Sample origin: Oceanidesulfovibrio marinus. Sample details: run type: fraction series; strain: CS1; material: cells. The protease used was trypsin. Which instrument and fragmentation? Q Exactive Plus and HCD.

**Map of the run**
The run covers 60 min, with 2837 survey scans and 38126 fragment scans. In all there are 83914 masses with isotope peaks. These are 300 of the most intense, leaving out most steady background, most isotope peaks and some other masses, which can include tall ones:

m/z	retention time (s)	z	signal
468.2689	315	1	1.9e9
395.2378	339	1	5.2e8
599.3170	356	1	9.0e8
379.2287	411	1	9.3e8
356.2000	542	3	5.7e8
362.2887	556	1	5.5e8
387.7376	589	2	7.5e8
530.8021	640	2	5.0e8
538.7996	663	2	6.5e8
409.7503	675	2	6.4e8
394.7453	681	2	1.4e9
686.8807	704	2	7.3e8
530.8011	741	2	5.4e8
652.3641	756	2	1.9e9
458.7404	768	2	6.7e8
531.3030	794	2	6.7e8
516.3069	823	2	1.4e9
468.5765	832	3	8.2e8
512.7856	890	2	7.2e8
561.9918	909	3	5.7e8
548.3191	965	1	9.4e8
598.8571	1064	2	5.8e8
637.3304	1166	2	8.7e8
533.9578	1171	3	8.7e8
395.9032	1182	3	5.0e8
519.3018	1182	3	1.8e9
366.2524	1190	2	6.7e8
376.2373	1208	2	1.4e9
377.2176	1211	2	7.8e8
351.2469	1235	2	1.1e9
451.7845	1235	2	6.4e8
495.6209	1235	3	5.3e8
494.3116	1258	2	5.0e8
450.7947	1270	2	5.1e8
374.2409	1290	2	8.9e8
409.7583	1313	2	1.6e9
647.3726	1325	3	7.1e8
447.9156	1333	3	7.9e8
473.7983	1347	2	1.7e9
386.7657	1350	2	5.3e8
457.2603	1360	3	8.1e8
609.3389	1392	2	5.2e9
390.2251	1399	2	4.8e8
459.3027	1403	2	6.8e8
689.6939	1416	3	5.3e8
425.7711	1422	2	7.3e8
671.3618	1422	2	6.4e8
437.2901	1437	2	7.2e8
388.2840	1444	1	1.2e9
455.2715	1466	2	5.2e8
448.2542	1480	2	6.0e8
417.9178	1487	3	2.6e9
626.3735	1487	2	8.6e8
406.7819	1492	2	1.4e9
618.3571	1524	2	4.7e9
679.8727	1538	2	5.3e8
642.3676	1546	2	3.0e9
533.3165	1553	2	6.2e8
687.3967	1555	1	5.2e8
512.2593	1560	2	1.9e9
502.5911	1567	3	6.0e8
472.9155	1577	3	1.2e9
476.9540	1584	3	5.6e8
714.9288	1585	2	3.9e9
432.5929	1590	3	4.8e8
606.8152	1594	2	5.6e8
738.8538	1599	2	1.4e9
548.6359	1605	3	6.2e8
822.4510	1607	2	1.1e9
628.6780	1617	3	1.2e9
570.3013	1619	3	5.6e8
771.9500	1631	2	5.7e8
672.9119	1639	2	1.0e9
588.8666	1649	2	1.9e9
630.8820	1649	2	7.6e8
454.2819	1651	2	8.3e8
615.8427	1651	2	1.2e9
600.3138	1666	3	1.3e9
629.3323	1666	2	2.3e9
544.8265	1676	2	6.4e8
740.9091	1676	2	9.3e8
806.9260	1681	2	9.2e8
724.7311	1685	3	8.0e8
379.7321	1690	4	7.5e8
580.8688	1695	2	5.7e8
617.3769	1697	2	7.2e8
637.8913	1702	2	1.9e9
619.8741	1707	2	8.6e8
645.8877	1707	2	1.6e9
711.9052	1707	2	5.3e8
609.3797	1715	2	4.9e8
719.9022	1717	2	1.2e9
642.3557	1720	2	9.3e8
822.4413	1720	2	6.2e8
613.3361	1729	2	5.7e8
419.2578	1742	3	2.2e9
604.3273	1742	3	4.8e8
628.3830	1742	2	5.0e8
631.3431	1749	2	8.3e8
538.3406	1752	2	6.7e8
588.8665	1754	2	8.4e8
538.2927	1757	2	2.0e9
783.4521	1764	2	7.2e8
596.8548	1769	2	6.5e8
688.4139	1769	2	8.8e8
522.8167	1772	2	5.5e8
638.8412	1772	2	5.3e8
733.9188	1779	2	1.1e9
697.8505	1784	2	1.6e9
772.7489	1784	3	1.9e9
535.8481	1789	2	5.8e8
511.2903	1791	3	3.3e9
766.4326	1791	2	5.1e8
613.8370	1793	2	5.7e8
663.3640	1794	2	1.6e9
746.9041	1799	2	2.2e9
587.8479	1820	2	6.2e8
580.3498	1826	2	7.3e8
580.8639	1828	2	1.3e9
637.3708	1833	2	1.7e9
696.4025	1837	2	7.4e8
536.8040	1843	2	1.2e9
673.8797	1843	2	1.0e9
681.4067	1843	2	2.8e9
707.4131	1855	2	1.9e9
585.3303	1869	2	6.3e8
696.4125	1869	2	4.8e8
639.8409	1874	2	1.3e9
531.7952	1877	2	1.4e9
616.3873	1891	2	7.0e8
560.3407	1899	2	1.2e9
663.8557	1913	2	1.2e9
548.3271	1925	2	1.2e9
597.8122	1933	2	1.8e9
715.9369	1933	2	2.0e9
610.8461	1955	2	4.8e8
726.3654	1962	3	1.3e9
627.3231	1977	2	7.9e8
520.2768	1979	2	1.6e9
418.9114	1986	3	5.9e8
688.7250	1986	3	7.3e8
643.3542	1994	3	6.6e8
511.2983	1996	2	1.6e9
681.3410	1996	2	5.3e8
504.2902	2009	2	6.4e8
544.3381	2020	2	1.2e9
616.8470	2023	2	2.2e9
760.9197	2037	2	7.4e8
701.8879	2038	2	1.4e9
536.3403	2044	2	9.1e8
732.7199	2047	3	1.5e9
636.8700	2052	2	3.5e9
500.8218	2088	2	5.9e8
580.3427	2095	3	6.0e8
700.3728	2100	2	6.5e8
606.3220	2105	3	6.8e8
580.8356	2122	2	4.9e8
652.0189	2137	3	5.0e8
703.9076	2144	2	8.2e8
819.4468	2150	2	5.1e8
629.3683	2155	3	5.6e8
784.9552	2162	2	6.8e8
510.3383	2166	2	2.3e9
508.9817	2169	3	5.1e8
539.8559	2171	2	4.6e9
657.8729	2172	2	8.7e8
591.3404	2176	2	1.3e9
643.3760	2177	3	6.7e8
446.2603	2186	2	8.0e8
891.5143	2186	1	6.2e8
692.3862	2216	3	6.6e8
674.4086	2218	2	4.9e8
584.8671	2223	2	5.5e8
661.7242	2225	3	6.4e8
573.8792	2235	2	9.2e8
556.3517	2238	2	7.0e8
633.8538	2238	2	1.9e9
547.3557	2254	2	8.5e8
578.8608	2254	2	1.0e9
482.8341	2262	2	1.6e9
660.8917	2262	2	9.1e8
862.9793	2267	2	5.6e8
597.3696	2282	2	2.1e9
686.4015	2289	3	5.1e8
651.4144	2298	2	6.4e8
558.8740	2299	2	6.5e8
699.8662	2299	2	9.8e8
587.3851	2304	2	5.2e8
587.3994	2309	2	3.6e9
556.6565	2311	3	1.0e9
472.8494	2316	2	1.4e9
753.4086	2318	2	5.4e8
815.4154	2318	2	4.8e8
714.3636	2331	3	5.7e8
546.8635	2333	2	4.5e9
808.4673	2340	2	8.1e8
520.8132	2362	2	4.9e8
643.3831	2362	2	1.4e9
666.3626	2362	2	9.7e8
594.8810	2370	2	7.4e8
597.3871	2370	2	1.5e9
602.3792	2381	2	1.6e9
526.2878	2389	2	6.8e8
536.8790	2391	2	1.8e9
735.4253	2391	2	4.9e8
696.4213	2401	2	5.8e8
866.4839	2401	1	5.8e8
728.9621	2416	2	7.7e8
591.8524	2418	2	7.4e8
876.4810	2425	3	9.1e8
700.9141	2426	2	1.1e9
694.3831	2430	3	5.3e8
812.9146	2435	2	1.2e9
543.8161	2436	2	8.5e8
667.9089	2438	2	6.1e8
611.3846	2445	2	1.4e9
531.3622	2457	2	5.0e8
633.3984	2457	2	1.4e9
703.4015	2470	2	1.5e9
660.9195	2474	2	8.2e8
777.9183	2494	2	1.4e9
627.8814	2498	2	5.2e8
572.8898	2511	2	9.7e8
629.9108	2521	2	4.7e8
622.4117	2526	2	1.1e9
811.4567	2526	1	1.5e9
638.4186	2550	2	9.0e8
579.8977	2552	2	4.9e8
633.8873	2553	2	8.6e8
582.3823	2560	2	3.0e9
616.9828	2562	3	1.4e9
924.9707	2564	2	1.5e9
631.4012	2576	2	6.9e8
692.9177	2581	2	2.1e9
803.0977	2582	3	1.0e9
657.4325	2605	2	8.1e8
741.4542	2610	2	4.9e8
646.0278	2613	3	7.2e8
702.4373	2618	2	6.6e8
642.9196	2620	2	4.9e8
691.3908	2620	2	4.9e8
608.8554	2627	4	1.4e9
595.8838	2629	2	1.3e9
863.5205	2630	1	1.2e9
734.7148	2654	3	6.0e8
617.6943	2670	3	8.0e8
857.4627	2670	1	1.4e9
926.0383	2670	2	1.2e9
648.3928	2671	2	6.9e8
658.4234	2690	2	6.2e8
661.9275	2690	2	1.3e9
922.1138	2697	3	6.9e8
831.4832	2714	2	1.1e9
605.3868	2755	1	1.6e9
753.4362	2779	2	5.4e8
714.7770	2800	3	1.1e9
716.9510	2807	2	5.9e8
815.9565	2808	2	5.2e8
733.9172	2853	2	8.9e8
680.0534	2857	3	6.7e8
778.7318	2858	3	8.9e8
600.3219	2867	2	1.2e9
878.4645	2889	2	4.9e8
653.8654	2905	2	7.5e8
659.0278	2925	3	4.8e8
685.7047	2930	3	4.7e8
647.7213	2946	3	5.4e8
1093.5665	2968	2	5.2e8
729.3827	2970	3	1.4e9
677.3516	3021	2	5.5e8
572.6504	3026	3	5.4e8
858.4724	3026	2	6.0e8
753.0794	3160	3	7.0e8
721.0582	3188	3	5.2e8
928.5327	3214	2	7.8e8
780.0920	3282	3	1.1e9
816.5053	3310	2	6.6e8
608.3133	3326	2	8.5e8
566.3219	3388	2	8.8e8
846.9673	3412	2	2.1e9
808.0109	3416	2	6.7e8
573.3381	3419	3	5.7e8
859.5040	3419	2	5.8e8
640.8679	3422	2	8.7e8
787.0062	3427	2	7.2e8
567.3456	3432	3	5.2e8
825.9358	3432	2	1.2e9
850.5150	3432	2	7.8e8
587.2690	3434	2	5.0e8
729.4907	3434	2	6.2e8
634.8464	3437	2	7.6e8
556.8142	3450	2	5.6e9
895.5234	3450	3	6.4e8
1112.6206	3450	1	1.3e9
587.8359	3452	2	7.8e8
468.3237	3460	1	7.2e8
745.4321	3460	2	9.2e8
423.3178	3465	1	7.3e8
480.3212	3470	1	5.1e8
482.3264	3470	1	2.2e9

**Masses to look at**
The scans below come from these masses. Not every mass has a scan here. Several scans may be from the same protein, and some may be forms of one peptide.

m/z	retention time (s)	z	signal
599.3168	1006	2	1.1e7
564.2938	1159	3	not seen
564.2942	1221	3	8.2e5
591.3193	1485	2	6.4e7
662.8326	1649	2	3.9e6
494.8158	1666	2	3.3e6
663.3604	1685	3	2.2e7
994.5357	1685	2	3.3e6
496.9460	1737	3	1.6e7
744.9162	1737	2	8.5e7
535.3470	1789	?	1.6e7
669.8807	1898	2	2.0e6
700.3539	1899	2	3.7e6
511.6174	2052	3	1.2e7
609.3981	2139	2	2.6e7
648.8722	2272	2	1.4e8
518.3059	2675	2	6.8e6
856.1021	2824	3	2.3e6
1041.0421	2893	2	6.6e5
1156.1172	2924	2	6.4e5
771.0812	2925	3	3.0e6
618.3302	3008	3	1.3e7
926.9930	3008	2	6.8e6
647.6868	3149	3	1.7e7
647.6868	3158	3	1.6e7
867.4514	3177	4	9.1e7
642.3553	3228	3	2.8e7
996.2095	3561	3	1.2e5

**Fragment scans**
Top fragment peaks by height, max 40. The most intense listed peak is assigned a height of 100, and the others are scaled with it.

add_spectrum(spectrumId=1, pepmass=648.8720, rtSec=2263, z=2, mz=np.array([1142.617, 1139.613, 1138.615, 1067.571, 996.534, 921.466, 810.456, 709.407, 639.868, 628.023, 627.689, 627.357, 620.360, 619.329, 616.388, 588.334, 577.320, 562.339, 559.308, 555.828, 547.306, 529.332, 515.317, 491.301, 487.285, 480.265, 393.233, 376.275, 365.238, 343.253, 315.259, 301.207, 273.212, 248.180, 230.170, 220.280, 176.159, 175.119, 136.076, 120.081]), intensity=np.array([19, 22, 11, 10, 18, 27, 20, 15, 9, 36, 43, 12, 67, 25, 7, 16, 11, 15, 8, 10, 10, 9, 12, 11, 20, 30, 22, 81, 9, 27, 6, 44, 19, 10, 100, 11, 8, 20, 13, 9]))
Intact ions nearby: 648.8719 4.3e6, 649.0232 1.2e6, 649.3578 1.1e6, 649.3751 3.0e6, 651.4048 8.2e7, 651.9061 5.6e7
Marked peaks: y1 +K[+229.1629] 376.28, y2 +D 491.30, y3 +A 562.34, y4 +F 709.41, y5 +T 810.46, y6 +W 996.53, b1 +[+229.1629]-A 301.21, b2 +W 487.29, b3 +T 588.33, b6 +FAD 921.47, a1 273.21, parent-H2O^2 639.87, imm(F) 120.08, whole tag 230.17
Peptide candidates:
- [+229.1629]-AWTFADK[+229.1629], probability 99%

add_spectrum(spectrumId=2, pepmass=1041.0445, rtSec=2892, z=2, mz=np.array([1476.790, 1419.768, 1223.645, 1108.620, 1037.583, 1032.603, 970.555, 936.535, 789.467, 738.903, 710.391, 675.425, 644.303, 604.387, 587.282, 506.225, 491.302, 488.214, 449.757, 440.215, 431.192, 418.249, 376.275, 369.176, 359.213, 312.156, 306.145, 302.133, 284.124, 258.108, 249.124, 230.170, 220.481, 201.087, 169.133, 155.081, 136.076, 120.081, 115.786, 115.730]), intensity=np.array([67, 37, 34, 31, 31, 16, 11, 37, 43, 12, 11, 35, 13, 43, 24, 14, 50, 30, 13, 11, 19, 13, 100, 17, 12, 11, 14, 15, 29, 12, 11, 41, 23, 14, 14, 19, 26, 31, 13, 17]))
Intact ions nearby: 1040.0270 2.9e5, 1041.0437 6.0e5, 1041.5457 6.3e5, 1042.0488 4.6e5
Marked peaks: y1 +K[+229.1629] 376.28, y2 +D 491.30, y3 +I 604.39, y4 +A 675.43, y5 +N 789.47, y6 +F 936.54, y7 +T 1037.58, y8 +A 1108.62, y9 +D 1223.65, y11 +PV 1419.77, y11^2 710.39, y12 +G 1476.79, y12^2 738.90, b2 +EA 201.09, b3 +T 302.13, b5 +FG 506.23, b3-H2O 284.12, b4-H2O 431.19, b5-H2O 488.21, b6-H2O 587.28, b7-H2O 644.30, internal GP 155.08, internal TF 249.12, internal TFG 306.15, internal PVD 312.16, internal GPVD 369.18, imm(F) 120.08, whole tag 230.17
Peptide candidates:
- EATFGVGPVDATFNAIDK[+229.1629], probability 99%

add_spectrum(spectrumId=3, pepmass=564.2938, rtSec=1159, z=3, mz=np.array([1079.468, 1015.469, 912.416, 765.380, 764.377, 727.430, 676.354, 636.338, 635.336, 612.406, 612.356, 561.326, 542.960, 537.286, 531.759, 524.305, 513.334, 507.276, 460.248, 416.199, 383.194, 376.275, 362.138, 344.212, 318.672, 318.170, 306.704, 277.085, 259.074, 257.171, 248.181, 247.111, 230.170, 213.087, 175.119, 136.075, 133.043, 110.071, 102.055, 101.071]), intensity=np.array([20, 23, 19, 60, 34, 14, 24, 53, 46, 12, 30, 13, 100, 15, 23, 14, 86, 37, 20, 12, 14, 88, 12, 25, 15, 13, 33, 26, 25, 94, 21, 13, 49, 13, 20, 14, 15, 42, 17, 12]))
Marked peaks: y1 +K[+229.1629] 376.28, y2 +H 513.33, y2^2 257.17, y3 +V 612.41, y3^2 306.70, y4 +D 727.43, b3 +[+229.1629]-AM[+15.9949]I 561.33, b4 +D 676.35, b7 +C[+57.0215]QD 1079.47, b4-CH4SO 612.36, b7-CH4SO 1015.47, parent-CH4SO^3 542.96, imm(Q) 101.07, imm(H) 110.07, imm(C(cam)) 133.04, whole tag 230.17
Peptide candidates:
- [+229.1629]-AM[+15.9949]IDC[+57.0215]QDVHK[+229.1629], probability 99%

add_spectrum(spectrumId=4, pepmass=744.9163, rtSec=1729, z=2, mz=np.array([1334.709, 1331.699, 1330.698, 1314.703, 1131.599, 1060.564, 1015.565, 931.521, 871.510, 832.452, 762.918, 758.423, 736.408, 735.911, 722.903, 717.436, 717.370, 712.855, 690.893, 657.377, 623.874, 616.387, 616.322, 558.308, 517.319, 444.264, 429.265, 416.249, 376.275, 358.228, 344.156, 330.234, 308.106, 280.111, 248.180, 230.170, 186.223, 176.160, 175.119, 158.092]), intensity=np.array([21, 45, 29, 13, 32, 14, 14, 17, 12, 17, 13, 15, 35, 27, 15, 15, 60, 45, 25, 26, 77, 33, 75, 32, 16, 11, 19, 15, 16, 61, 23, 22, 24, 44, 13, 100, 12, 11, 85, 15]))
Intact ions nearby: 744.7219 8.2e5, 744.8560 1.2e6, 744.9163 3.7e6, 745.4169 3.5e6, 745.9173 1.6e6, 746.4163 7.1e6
Marked peaks: y1 +R 175.12, y8 832.45, y9 +V 931.52, y10 +E 1060.56, y11 +A 1131.60, b1 +[+229.1629]-Q 358.23, b2 +A 429.27, b3 +E 558.31, b4 +V 657.38, b5 +T 758.42, b6 +L 871.51, b8 +SG 1015.57, b11 +IGE 1314.70, y1-NH3 158.09, y3-NH3 344.16, a1 330.23, parent-H2O^2 735.91, parent-NH3^2 736.41, whole tag 230.17
Peptide candidates:
- [+229.1629]-QAEVTLSGIGER, probability 99%

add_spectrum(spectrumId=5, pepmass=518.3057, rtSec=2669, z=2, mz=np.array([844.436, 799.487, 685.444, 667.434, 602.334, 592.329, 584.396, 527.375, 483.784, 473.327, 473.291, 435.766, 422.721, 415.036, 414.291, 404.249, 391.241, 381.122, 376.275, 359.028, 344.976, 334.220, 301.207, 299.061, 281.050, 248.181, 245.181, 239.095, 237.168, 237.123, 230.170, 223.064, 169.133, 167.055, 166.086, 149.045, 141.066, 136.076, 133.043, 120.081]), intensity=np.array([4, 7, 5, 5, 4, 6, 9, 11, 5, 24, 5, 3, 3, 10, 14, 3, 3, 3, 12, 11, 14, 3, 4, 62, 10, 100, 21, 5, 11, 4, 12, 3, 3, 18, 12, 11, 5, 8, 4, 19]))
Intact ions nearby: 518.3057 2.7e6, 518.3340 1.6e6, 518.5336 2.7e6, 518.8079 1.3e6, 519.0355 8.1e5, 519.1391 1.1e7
Marked peaks: y1 +F 166.09, y2 +A 237.12, b1 +[+229.1629]-A 301.21, b2 +I 414.29, b3 +I 527.38, b4 +G 584.40, b5 +T 685.44, b6 +N 799.49, b5-H2O 667.43, imm(F) 120.08, whole tag 230.17
Peptide candidates:
- [+229.1629]-AIIGTNAF, probability 99%

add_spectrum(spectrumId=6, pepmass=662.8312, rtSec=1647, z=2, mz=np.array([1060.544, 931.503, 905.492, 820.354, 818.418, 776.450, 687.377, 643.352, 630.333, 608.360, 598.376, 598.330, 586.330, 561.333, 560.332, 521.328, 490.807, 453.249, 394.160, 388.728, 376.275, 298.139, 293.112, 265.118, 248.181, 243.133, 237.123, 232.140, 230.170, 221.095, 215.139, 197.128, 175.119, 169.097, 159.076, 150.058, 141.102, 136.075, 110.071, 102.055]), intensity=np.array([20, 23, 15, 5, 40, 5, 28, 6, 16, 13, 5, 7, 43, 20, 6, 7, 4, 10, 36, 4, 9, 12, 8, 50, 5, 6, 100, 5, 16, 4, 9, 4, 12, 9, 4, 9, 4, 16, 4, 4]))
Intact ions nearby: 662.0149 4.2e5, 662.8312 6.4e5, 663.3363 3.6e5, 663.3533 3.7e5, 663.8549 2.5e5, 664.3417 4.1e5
Marked peaks: y1 +R 175.12, y2 +G 232.14, y6 586.33, y7 +T 687.38, y8 +M 818.42, y9 +I 931.50, y10 +E 1060.54, b2 +TY 265.12, b3 +E 394.16, a2 237.12, internal PA-CO 141.10, internal AS 159.08, internal PA 169.10, internal EI-CO 215.14, internal EI 243.13, internal YE 293.11, imm(E) 102.06, imm(Y) 136.08
Peptide candidates:
- TYEIMTPASVGR, probability 99%

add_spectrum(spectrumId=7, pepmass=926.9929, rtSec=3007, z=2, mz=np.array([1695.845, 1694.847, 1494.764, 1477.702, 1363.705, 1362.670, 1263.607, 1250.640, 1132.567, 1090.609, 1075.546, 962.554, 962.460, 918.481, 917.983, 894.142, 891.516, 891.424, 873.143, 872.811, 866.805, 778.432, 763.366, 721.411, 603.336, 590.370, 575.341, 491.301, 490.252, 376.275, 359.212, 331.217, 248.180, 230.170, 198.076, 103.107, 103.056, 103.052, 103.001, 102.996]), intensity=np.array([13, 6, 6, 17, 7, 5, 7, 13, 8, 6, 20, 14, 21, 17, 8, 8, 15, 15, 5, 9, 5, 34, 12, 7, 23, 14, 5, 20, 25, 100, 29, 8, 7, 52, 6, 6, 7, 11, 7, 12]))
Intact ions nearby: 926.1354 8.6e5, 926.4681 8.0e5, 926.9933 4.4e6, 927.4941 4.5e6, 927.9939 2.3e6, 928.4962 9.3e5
Marked peaks: y1 +K[+229.1629] 376.28, y2 +D 491.30, y3 +V 590.37, y4 +M 721.41, y5 +G 778.43, y6 +L 891.52, y7 +A 962.55, y8 +Q 1090.61, y9 +C[+57.0215] 1250.64, y11 +ML 1494.76, b1 +[+229.1629]-E 359.21, b2 +M 490.25, b3 +L 603.34, b4 +C[+57.0215] 763.37, b5 +Q 891.42, b6 +A 962.46, b7 +L 1075.55, b8 +G 1132.57, b9 +M 1263.61, b10 +V 1362.67, b11 +D 1477.70, a1 331.22, a3 575.34, parent-H2O^2 917.98, parent-NH3^2 918.48, whole tag 230.17
Peptide candidates:
- [+229.1629]-EMLC[+57.0215]QALGMVDK[+229.1629], probability 99%

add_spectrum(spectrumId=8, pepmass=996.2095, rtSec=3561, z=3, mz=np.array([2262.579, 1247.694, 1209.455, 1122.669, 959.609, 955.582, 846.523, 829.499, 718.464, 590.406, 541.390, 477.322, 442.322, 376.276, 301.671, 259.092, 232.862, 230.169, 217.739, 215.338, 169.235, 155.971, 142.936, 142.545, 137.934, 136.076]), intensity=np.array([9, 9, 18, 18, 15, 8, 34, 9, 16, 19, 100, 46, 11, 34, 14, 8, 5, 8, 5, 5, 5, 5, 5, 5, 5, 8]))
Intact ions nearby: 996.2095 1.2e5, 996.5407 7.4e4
Marked peaks: -
Peptide candidates: not identified

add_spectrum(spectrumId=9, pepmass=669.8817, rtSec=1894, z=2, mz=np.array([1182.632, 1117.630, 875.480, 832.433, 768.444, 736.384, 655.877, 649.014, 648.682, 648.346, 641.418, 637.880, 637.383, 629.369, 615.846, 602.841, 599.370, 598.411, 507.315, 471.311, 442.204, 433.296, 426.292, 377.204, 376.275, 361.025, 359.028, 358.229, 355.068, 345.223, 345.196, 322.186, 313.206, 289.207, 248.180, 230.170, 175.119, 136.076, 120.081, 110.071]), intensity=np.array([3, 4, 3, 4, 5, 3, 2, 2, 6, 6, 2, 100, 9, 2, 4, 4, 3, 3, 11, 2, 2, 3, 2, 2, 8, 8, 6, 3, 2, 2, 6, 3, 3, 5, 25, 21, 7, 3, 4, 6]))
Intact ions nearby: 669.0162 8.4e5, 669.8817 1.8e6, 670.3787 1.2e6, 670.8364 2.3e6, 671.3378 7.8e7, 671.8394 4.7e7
Marked peaks: y1 +K[+229.1629] 376.28, y2 +M 507.32, y4 +ND 736.38, b1 +[+229.1629]-M[+15.9949] 377.20, b5 832.43, b2-CH4SO 426.29, b5-CH4SO 768.44, parent-CH4SO^2 637.88, whole tag 230.17
Peptide candidates:
- [+229.1629]-M[+15.9949]LINDMK[+229.1629], probability 70%

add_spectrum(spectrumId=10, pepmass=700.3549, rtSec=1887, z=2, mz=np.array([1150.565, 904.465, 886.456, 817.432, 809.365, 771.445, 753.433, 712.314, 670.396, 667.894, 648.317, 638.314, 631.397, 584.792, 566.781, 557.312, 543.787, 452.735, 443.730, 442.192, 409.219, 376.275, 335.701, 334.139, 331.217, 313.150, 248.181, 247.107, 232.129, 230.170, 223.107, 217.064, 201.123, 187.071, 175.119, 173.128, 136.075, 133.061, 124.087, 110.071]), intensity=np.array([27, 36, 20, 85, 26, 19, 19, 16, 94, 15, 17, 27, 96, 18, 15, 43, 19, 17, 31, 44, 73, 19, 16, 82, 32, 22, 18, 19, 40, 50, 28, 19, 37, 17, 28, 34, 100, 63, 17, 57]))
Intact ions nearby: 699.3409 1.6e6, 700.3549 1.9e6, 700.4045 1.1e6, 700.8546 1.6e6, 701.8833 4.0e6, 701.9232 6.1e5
Marked peaks: y1 +N 133.06, y2 +V 232.13, b1 +[+229.1629]-T 331.22, b3 +PE 557.31, b4 +L 670.40, b5 +M[+15.9949] 817.43, b6 +S 904.47, b5-CH4SO 753.43, b6-H2O 886.46, b8-H2O 1150.57, imm(Y) 136.08, whole tag 230.17
Peptide candidates:
- [+229.1629]-TPELM[+15.9949]SYTVN, probability 99%

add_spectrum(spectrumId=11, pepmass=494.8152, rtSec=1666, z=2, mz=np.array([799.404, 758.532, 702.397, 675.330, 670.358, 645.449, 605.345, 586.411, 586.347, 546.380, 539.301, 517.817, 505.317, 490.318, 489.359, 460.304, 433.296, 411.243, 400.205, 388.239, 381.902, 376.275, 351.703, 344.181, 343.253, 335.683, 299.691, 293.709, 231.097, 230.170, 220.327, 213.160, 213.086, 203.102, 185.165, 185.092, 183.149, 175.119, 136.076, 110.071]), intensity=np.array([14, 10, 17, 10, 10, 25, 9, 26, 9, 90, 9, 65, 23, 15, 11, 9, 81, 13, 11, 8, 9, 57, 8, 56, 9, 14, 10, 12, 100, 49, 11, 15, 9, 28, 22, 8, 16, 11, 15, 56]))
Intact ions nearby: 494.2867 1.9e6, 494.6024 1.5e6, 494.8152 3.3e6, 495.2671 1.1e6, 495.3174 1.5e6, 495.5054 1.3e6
Marked peaks: y1 +K[+229.1629] 376.28, y2 +G 433.30, y3 +L 546.38, y4 +V 645.45, y5 +L 758.53, b2 +TE 231.10, b3 +L 344.18, b2-H2O 213.09, a2 203.10, internal LV-CO 185.17, internal LV 213.16, whole tag 230.17
Peptide candidates:
- TELVLGK[+229.1629], probability 99%

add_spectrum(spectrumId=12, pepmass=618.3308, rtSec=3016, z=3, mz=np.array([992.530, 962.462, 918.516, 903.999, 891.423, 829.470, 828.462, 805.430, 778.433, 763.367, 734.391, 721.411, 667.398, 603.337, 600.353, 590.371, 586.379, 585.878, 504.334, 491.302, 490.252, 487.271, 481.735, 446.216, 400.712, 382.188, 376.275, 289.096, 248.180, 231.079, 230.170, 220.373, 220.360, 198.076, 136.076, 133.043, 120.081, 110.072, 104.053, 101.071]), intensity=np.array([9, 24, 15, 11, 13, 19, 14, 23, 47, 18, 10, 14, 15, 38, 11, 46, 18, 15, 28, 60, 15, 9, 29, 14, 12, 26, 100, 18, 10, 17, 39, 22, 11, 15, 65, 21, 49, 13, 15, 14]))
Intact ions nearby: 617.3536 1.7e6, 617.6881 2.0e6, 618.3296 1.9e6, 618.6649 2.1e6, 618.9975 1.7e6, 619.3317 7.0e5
Same neutral mass as scan 7, in a different charge state and at about the same time. Shared peaks include scan 7's b4, b5, b6, y1, y2, y3, y4 and y5.
Marked peaks: y1 +K[+229.1629] 376.28, y2 +D 491.30, y3 +V 590.37, y4 +M 721.41, y5 +G 778.43, b2 +[+229.1629]-EM 490.25, b3 +L 603.34, b4 +C[+57.0215] 763.37, b5 +Q 891.42, b6 +A 962.46, internal C[+57.0215]Q 289.10, imm(Q) 101.07, imm(M) 104.05, imm(C(cam)) 133.04, whole tag 230.17
Peptide candidates:
- [+229.1629]-EMLC[+57.0215]QALGMVDK[+229.1629], probability 99%

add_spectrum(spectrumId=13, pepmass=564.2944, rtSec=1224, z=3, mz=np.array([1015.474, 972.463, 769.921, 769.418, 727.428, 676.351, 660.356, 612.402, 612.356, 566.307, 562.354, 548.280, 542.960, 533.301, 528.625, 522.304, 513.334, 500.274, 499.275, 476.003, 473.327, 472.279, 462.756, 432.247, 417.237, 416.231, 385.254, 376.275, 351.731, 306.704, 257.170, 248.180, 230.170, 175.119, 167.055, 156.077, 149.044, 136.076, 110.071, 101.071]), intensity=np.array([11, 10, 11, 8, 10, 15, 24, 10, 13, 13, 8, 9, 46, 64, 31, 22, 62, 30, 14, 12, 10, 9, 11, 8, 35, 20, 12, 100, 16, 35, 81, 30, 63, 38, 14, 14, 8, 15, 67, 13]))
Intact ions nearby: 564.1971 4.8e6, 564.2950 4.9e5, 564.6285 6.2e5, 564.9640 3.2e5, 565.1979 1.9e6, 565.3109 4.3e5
Same precursor as scan 3. Shared peaks include that scan's b4, y1, y2, y2^2, y3, y3^2 and y4.
Marked peaks: y1 +K[+229.1629] 376.28, y2 +H 513.33, y2^2 257.17, y3 +V 612.40, y3^2 306.70, y4 +D 727.43, b4 676.35, b4-CH4SO 612.36, b7-CH4SO 1015.47, parent-CH4SO^3 542.96, imm(Q) 101.07, imm(H) 110.07, whole tag 230.17
Peptide candidates:
- [+229.1629]-AM[+15.9949]IDC[+57.0215]QDVHK[+229.1629], probability 99%

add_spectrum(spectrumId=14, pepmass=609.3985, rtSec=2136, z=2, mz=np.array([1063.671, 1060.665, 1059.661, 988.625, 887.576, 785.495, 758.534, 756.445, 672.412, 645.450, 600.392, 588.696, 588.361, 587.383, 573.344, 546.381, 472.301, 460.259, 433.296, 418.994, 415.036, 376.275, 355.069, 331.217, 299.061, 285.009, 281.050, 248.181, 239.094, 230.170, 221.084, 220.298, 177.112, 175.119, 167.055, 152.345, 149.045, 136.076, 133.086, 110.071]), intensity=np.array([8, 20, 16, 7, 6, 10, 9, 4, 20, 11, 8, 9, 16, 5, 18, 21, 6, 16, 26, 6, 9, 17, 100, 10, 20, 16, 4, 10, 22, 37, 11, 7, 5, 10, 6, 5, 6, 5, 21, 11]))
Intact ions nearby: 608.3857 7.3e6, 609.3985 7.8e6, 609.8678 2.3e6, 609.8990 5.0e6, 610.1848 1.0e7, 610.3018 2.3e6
Against scan 11, this peptide measures about 229.17 Da heavier. Shared peaks include scan 11's y1, y2, y3, y4 and y5. Moved by the same mass: scan 11's b2 to 460.26, b3 to 573.34.
Marked peaks: y1 +K[+229.1629] 376.28, y2 +G 433.30, y3 +L 546.38, y4 +V 645.45, y5 +L 758.53, y6 +E 887.58, b1 +[+229.1629]-T 331.22, b2 +E 460.26, b3 +L 573.34, b4 +V 672.41, b5 +L 785.50, parent-H2O^2 600.39, whole tag 230.17
Peptide candidates:
- [+229.1629]-TELVLGK[+229.1629], probability 99%

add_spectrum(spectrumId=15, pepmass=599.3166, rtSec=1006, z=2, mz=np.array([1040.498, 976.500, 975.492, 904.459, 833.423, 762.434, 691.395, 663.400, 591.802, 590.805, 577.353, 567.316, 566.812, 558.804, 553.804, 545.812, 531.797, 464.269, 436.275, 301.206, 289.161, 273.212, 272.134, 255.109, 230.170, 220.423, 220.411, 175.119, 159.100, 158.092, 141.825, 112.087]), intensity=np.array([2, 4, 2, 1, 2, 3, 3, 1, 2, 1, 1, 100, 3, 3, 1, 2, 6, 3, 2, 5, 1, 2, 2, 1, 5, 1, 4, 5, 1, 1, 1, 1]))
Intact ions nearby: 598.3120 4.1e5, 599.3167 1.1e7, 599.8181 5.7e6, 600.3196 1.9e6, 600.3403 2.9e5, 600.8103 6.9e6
Marked peaks: y1 +R 175.12, y2 +N 289.16, b1 +[+229.1629]-A 301.21, b2 +Y 464.27, b3 +L 577.35, b4 +N 691.40, b5 +A 762.43, y1-NH3 158.09, y2-NH3 272.13, y7-CH4SO 833.42, a1 273.21, a2 436.28, a4 663.40, parent-CH4SO^2 567.32, parent-NH3^2 590.81, imm(R-NH3) 112.09, whole tag 230.17
Peptide candidates:
- [+229.1629]-AYLNAM[+15.9949]NR, probability 99%

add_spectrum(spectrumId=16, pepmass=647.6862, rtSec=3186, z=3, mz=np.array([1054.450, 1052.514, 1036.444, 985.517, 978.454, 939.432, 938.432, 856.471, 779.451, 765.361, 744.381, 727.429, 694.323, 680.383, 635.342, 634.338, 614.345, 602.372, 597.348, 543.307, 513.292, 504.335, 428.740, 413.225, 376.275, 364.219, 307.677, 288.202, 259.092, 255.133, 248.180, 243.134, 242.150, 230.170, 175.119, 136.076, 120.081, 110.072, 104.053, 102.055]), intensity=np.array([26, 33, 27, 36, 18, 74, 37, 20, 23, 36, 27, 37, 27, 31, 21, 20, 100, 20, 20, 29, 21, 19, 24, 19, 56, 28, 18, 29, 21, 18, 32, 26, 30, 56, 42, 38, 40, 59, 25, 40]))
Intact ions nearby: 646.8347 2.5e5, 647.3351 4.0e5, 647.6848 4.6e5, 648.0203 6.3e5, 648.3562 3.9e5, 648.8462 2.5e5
Marked peaks: y1 +R 175.12, y3 +HT 413.23, y5 +AL 597.35, y6 +M[+15.9949] 744.38, b4 543.31, b5 +A 614.35, b6 +L 727.43, b7 +E 856.47, b8 +E 985.52, y6-CH4SO 680.38, y7-CH4SO 779.45, imm(E) 102.06, imm(M) 104.05, imm(H) 110.07, whole tag 230.17
Peptide candidates:
- [+229.1629]-AGNAALEELVM[+15.9949]ALHTR, probability 99%

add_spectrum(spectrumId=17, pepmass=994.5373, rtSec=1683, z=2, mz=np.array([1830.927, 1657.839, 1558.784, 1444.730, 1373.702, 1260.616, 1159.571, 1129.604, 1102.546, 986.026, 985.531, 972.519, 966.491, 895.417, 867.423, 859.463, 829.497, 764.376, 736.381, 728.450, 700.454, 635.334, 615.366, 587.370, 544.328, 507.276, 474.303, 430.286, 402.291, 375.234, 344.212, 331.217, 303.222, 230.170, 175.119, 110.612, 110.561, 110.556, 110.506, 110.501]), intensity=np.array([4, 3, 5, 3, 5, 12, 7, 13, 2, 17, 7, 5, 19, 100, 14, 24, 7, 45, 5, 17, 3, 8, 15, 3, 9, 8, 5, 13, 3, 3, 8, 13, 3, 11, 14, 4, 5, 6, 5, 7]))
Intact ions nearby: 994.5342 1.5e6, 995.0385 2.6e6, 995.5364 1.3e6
Marked peaks: y1 +R 175.12, y3 +TV 375.23, y4 +V 474.30, y8 859.46, y11 +GAD 1102.55, y12 +G 1159.57, y13 +T 1260.62, y14 +I 1373.70, y15 +A 1444.73, y16 +N 1558.78, y17 +V 1657.84, b1 +[+229.1629]-T 331.22, b2 +V 430.29, b3 +N 544.33, b4 +A 615.37, b5 +I 728.45, b6 +T 829.50, b10 1129.60, a1 303.22, a2 402.29, a4 587.37, a5 700.45, parent-H2O^2 985.53, parent-NH3^2 986.03, whole tag 230.17
Peptide candidates:
- [+229.1629]-TVNAITGGADAQGEVTVR, probability 99%

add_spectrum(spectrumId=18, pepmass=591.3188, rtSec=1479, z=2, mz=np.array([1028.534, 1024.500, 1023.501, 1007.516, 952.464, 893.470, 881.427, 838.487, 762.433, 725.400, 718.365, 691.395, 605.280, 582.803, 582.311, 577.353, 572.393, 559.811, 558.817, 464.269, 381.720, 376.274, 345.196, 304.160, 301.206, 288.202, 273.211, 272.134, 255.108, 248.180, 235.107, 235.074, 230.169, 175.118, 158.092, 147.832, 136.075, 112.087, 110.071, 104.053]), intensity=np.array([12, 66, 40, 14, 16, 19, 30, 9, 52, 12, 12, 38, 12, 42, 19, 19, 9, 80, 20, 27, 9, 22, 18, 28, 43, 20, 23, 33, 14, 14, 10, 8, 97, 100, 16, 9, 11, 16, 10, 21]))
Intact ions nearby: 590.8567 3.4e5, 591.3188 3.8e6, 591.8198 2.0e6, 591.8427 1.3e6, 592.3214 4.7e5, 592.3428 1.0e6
Relative to scan 15, the neutral mass is about 16.00 Da lighter. Shared peaks include scan 15's b1, b2, b3, b4, b5 and y1.
Marked peaks: y1 +R 175.12, y5 605.28, y6 +L 718.37, y7 +Y 881.43, b1 +[+229.1629]-A 301.21, b2 +Y 464.27, b3 +L 577.35, b4 +N 691.40, b5 +A 762.43, b6 +M 893.47, b7 +N 1007.52, y1-NH3 158.09, y2-NH3 272.13, a1 273.21, parent-H2O^2 582.31, parent-NH3^2 582.80, imm(M) 104.05, imm(R-NH3) 112.09, imm(Y) 136.08, whole tag 230.17
Peptide candidates:
- [+229.1629]-AYLNAMNR, probability 99%

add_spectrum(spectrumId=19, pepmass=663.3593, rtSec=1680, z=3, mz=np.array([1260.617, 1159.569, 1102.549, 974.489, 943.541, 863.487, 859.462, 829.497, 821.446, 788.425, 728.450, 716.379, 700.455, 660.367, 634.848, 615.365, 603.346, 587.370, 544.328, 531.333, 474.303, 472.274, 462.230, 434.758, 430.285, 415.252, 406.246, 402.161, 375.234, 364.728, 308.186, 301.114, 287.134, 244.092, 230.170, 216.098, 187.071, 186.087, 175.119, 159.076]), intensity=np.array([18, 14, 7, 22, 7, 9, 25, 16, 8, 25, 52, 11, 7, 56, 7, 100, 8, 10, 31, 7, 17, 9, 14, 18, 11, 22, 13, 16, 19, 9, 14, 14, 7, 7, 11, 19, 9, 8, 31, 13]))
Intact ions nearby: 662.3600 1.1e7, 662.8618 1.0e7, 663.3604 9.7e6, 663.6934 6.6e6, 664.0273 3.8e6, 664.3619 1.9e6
Same neutral mass as scan 17, at another charge and at about the same time. Shared peaks include scan 17's b6, y1, y3, y4, y8, y11, y12 and y13.
Marked peaks: y1 +R 175.12, y3 +TV 375.23, y4 +V 474.30, y5 +E 603.35, y6 +G 660.37, y7 +Q 788.43, y8 +A 859.46, y9 +D 974.49, y11 +GA 1102.55, y12 +G 1159.57, y13 +T 1260.62, b2 +[+229.1629]-TV 430.29, b3 +N 544.33, b4 +A 615.37, b5 +I 728.45, b6 +T 829.50, b8 +GG 943.54, a4 587.37, a5 700.46, internal TG 159.08, internal NA 186.09, internal AD 187.07, internal TGG 216.10, internal GAD 244.09, internal TGGA 287.13, internal GGAD 301.11, whole tag 230.17
Peptide candidates:
- [+229.1629]-TVNAITGGADAQGEVTVR, probability 99%

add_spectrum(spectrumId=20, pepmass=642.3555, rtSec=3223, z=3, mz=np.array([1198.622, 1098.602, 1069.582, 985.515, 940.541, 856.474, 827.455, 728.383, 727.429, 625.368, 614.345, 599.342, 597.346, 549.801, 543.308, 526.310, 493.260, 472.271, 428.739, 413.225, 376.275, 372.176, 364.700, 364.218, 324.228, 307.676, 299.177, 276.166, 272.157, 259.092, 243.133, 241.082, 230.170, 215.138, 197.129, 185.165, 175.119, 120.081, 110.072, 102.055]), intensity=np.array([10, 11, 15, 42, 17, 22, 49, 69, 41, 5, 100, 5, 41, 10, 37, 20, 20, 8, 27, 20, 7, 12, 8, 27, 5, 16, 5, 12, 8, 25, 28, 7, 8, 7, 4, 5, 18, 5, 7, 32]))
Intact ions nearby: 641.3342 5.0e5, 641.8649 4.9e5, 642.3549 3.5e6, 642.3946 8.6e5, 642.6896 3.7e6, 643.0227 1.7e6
Against scan 16, this peptide measures about 15.99 Da lighter. Shared peaks include scan 16's b4, b5, b6, b7, b8, y1, y3 and y5. Moved by the same mass: scan 16's y6 to 728.38.
Marked peaks: y1 +R 175.12, y2 +T 276.17, y3 +H 413.23, y4 +L 526.31, y5 +A 597.35, y5^2 299.18, y6 +M 728.38, y6^2 364.70, y7 +V 827.46, y8 +L 940.54, y9 +E 1069.58, y10 +E 1198.62, b3 +[+229.1629]-AGN 472.27, b4 +A 543.31, b5 +A 614.35, b6 +L 727.43, b7 +E 856.47, b8 +E 985.52, b9 +L 1098.60, internal LE-CO 215.14, internal EE-H2O 241.08, internal LE 243.13, internal EE 259.09, internal LEE 372.18, imm(E) 102.06, imm(H) 110.07, whole tag 230.17
Peptide candidates:
- [+229.1629]-AGNAALEELVMALHTR, probability 99%

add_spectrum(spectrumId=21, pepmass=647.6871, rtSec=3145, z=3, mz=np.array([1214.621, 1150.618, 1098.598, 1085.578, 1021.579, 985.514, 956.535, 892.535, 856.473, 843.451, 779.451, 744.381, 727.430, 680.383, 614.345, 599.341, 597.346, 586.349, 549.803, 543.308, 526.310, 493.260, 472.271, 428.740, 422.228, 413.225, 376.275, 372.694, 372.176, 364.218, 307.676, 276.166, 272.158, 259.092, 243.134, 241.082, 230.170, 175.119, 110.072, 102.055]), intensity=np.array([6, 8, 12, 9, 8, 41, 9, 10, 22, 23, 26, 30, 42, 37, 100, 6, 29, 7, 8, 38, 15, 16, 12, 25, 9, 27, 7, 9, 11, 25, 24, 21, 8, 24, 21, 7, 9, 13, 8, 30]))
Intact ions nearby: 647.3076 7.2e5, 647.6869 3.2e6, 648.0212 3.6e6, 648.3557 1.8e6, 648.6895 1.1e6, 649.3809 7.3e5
Same precursor as scan 16. Shared peaks include scan 16's b5, b6, b7, b8, y1, y3, y5 and y6.
Marked peaks: y1 +R 175.12, y2 +T 276.17, y3 +H 413.23, y4 +L 526.31, y5 +A 597.35, y6 +M[+15.9949] 744.38, y6^2 372.69, y7 +V 843.45, y7^2 422.23, y8 +L 956.54, y9 +E 1085.58, y10 +E 1214.62, b3 +[+229.1629]-AGN 472.27, b4 +A 543.31, b5 +A 614.35, b6 +L 727.43, b7 +E 856.47, b8 +E 985.51, b9 +L 1098.60, y6-CH4SO 680.38, y7-CH4SO 779.45, y8-CH4SO 892.54, y9-CH4SO 1021.58, y10-CH4SO 1150.62, a5 586.35, internal EE-H2O 241.08, internal LE 243.13, internal EE 259.09, internal LEE 372.18, imm(E) 102.06, imm(H) 110.07, whole tag 230.17
Peptide candidates:
- [+229.1629]-AGNAALEELVM[+15.9949]ALHTR, probability 99%

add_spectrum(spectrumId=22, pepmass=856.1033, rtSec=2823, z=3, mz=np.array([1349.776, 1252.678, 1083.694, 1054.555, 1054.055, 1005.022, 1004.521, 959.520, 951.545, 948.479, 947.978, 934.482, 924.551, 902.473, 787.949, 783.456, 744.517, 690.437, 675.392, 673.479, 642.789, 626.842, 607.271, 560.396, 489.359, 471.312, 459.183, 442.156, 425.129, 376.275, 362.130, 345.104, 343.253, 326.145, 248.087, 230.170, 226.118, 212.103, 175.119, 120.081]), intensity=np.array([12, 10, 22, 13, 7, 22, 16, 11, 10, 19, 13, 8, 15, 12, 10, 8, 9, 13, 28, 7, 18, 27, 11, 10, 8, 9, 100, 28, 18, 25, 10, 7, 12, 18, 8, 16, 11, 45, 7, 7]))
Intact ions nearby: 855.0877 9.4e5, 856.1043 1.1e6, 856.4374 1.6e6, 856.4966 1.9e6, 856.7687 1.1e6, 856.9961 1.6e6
Marked peaks: y2 +ND 248.09, y3 +N 362.13, y4 +P 459.18, b1 +[+229.1629]-L 343.25, b4 +TVF 690.44, b6 +PH 924.55, b11 1349.78, b11^2 675.39, b13^2 +PQ 787.95, b15^2 +C[+57.0215]C[+57.0215] 947.98, b16^2 +L 1004.52, b17^2 +V 1054.06, y3-NH3 345.10, y4-NH3 442.16, internal PN 212.10, internal PQ 226.12, internal PNN 326.15, imm(F) 120.08, whole tag 230.17, b15^2 M+1 948.48, b16^2 M+1 1005.02, b17^2 M+1 1054.56
Peptide candidates:
- [+229.1629]-LTVFPHPVTGAPQC[+57.0215]C[+57.0215]LVPNND with an M+1 precursor, probability 99%

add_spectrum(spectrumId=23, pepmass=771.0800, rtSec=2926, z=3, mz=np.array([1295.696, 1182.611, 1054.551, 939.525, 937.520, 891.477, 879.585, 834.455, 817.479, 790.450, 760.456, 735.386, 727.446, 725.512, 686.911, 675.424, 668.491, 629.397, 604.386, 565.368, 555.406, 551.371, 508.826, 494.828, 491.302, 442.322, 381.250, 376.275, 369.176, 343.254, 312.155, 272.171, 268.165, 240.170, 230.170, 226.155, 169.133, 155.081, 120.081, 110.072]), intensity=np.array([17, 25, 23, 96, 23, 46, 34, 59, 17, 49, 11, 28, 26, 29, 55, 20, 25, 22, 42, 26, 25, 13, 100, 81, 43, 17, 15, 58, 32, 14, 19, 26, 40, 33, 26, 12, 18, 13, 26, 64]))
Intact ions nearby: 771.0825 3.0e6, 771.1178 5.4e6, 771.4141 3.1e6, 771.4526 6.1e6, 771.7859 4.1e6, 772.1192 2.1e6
Against scan 2, the neutral mass is about 230.14 Da heavier. Shared peaks include scan 2's y1, y2, y3 and y4.
Marked peaks: y1 +K[+229.1629] 376.28, y2 +D 491.30, y3 +I 604.39, y4 +A 675.42, y5 +N[+0.9840] 790.45, y6 +F 937.52, b5 735.39, b6 +V 834.46, b7 +G 891.48, internal PVD 312.16, internal GPVD 369.18, imm(F) 120.08, whole tag 230.17
Peptide candidates:
- [+229.1629]-EATFGVGPVDATFN[+0.9840]AIDK[+229.1629], probability 99%

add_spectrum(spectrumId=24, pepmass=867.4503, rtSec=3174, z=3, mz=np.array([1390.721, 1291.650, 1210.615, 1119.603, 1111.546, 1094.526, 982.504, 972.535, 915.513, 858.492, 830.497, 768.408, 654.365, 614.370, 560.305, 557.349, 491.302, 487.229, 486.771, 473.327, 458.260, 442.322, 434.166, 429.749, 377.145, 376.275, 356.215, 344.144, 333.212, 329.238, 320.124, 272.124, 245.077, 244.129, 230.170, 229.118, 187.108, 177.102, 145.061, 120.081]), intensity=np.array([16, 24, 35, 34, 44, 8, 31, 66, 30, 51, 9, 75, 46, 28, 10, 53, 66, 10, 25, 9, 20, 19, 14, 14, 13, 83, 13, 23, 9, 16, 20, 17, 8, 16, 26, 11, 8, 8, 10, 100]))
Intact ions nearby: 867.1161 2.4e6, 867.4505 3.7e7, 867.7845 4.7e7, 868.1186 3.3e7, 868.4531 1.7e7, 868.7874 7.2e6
Marked peaks: -
Peptide candidates: unassigned
Seems to contain ions of: [+229.1629]-VIDGPFGGFNGVVEDVNYDK[+229.1629], charge 3, m/z 867.12; its peaks: y1 376.28, b2 442.32, y2 491.30, b3 557.35, b4 614.37, y3 654.37, y4 768.41, b6 858.49, b7 915.51, b8 972.54, y6 982.50, y7 1111.55, b9 1119.60, y8 1210.62

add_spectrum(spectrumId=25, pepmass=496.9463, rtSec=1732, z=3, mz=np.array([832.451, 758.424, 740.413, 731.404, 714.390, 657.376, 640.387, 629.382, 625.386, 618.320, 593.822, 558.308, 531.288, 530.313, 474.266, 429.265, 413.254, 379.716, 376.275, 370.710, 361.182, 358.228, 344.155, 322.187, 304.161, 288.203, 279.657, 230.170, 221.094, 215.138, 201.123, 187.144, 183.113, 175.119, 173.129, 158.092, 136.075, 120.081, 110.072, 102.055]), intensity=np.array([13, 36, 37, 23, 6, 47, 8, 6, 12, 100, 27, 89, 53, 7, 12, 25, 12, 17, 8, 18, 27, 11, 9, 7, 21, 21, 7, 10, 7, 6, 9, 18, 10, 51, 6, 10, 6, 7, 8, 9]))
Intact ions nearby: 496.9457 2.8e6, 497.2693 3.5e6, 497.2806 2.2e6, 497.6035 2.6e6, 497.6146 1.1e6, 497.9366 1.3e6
Same neutral mass as scan 4, at another charge and at about the same time. Shared peaks include scan 4's b1, b2, b3, b4, b5, y1 and y8.
Marked peaks: y1 +R 175.12, y2 +E 304.16, y3 +G 361.18, y4 +I 474.27, y5 +G 531.29, y6 +S 618.32, y7 +L 731.40, y8 +T 832.45, b1 +[+229.1629]-Q 358.23, b2 +A 429.27, b3 +E 558.31, b4 +V 657.38, b5 +T 758.42, y1-NH3 158.09, y3-NH3 344.16, b5-H2O 740.41, a3 530.31, a4 629.38, internal VT-CO 173.13, internal VT-H2O 183.11, internal TL-CO 187.14, internal VT 201.12, internal TL 215.14, imm(E) 102.06, whole tag 230.17
Peptide candidates:
- [+229.1629]-QAEVTLSGIGER, probability 99%

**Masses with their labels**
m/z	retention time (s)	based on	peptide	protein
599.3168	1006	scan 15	[+229.1629]-AYLNAM[+15.9949]NR	leuA
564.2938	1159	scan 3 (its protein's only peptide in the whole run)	[+229.1629]-AM[+15.9949]IDC[+57.0215]QDVHK[+229.1629]	Amino acid ABC transporter ATP-binding protein (A0A6P1ZG54) (rests on one peptide)
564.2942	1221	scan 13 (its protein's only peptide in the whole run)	[+229.1629]-AM[+15.9949]IDC[+57.0215]QDVHK[+229.1629]	Amino acid ABC transporter ATP-binding protein (A0A6P1ZG54) (rests on one peptide)
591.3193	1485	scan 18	[+229.1629]-AYLNAMNR	leuA
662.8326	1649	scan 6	TYEIMTPASVGR	leuA
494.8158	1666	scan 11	TELVLGK[+229.1629]	leuA
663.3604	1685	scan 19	[+229.1629]-TVNAITGGADAQGEVTVR	leuA
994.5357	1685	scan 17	[+229.1629]-TVNAITGGADAQGEVTVR	leuA
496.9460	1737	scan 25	[+229.1629]-QAEVTLSGIGER	leuA
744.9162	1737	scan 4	[+229.1629]-QAEVTLSGIGER	leuA
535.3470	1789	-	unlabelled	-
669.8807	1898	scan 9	[+229.1629]-M[+15.9949]LINDMK[+229.1629] (uncertain)	Rubrerythrin (A0A6P1ZEA9), if the peptide is right
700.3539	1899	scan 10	[+229.1629]-TPELM[+15.9949]SYTVN	leuA
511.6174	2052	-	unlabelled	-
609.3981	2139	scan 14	[+229.1629]-TELVLGK[+229.1629]	leuA
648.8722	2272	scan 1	[+229.1629]-AWTFADK[+229.1629]	Rubrerythrin (A0A6P1ZEA9)
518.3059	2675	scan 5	[+229.1629]-AIIGTNAF	leuA
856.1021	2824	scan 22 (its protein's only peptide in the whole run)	[+229.1629]-LTVFPHPVTGAPQC[+57.0215]C[+57.0215]LVPNND with an M+1 precursor	ABC transporter ATP-binding protein (A0ABX6NKS0) (rests on one peptide)
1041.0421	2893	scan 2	EATFGVGPVDATFNAIDK[+229.1629]	leuA
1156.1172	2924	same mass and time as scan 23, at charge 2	[+229.1629]-EATFGVGPVDATFN[+0.9840]AIDK[+229.1629]	leuA
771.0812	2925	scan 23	[+229.1629]-EATFGVGPVDATFN[+0.9840]AIDK[+229.1629]	leuA
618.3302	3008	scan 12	[+229.1629]-EMLC[+57.0215]QALGMVDK[+229.1629]	Rubrerythrin (A0A6P1ZEA9)
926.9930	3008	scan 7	[+229.1629]-EMLC[+57.0215]QALGMVDK[+229.1629]	Rubrerythrin (A0A6P1ZEA9)
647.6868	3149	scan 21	[+229.1629]-AGNAALEELVM[+15.9949]ALHTR	leuA
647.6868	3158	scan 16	[+229.1629]-AGNAALEELVM[+15.9949]ALHTR	leuA
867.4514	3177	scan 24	unlabelled	-
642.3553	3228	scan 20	[+229.1629]-AGNAALEELVMALHTR	leuA
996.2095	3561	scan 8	unlabelled	-

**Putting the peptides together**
- Scans 1, 7 and 12: 2 peptides of Rubrerythrin (DQK91_21470, A0A6P1ZEA9). These scans cover residues 7-18 and 160-166 of its 171 residues. Scan 9 may belong here too.
- Scans 2, 4, 5, 6, 10, 11, 14, 15, 16, 17, 18, 19, 20, 21, 23 and 25: 9 peptides of 2-isopropylmalate synthase (leuA, A0A6P1ZK87). These scans cover residues 224-251, 286-293, 310-321, 324-330, 419-436, 441-465 and 489-496 of its 509 residues.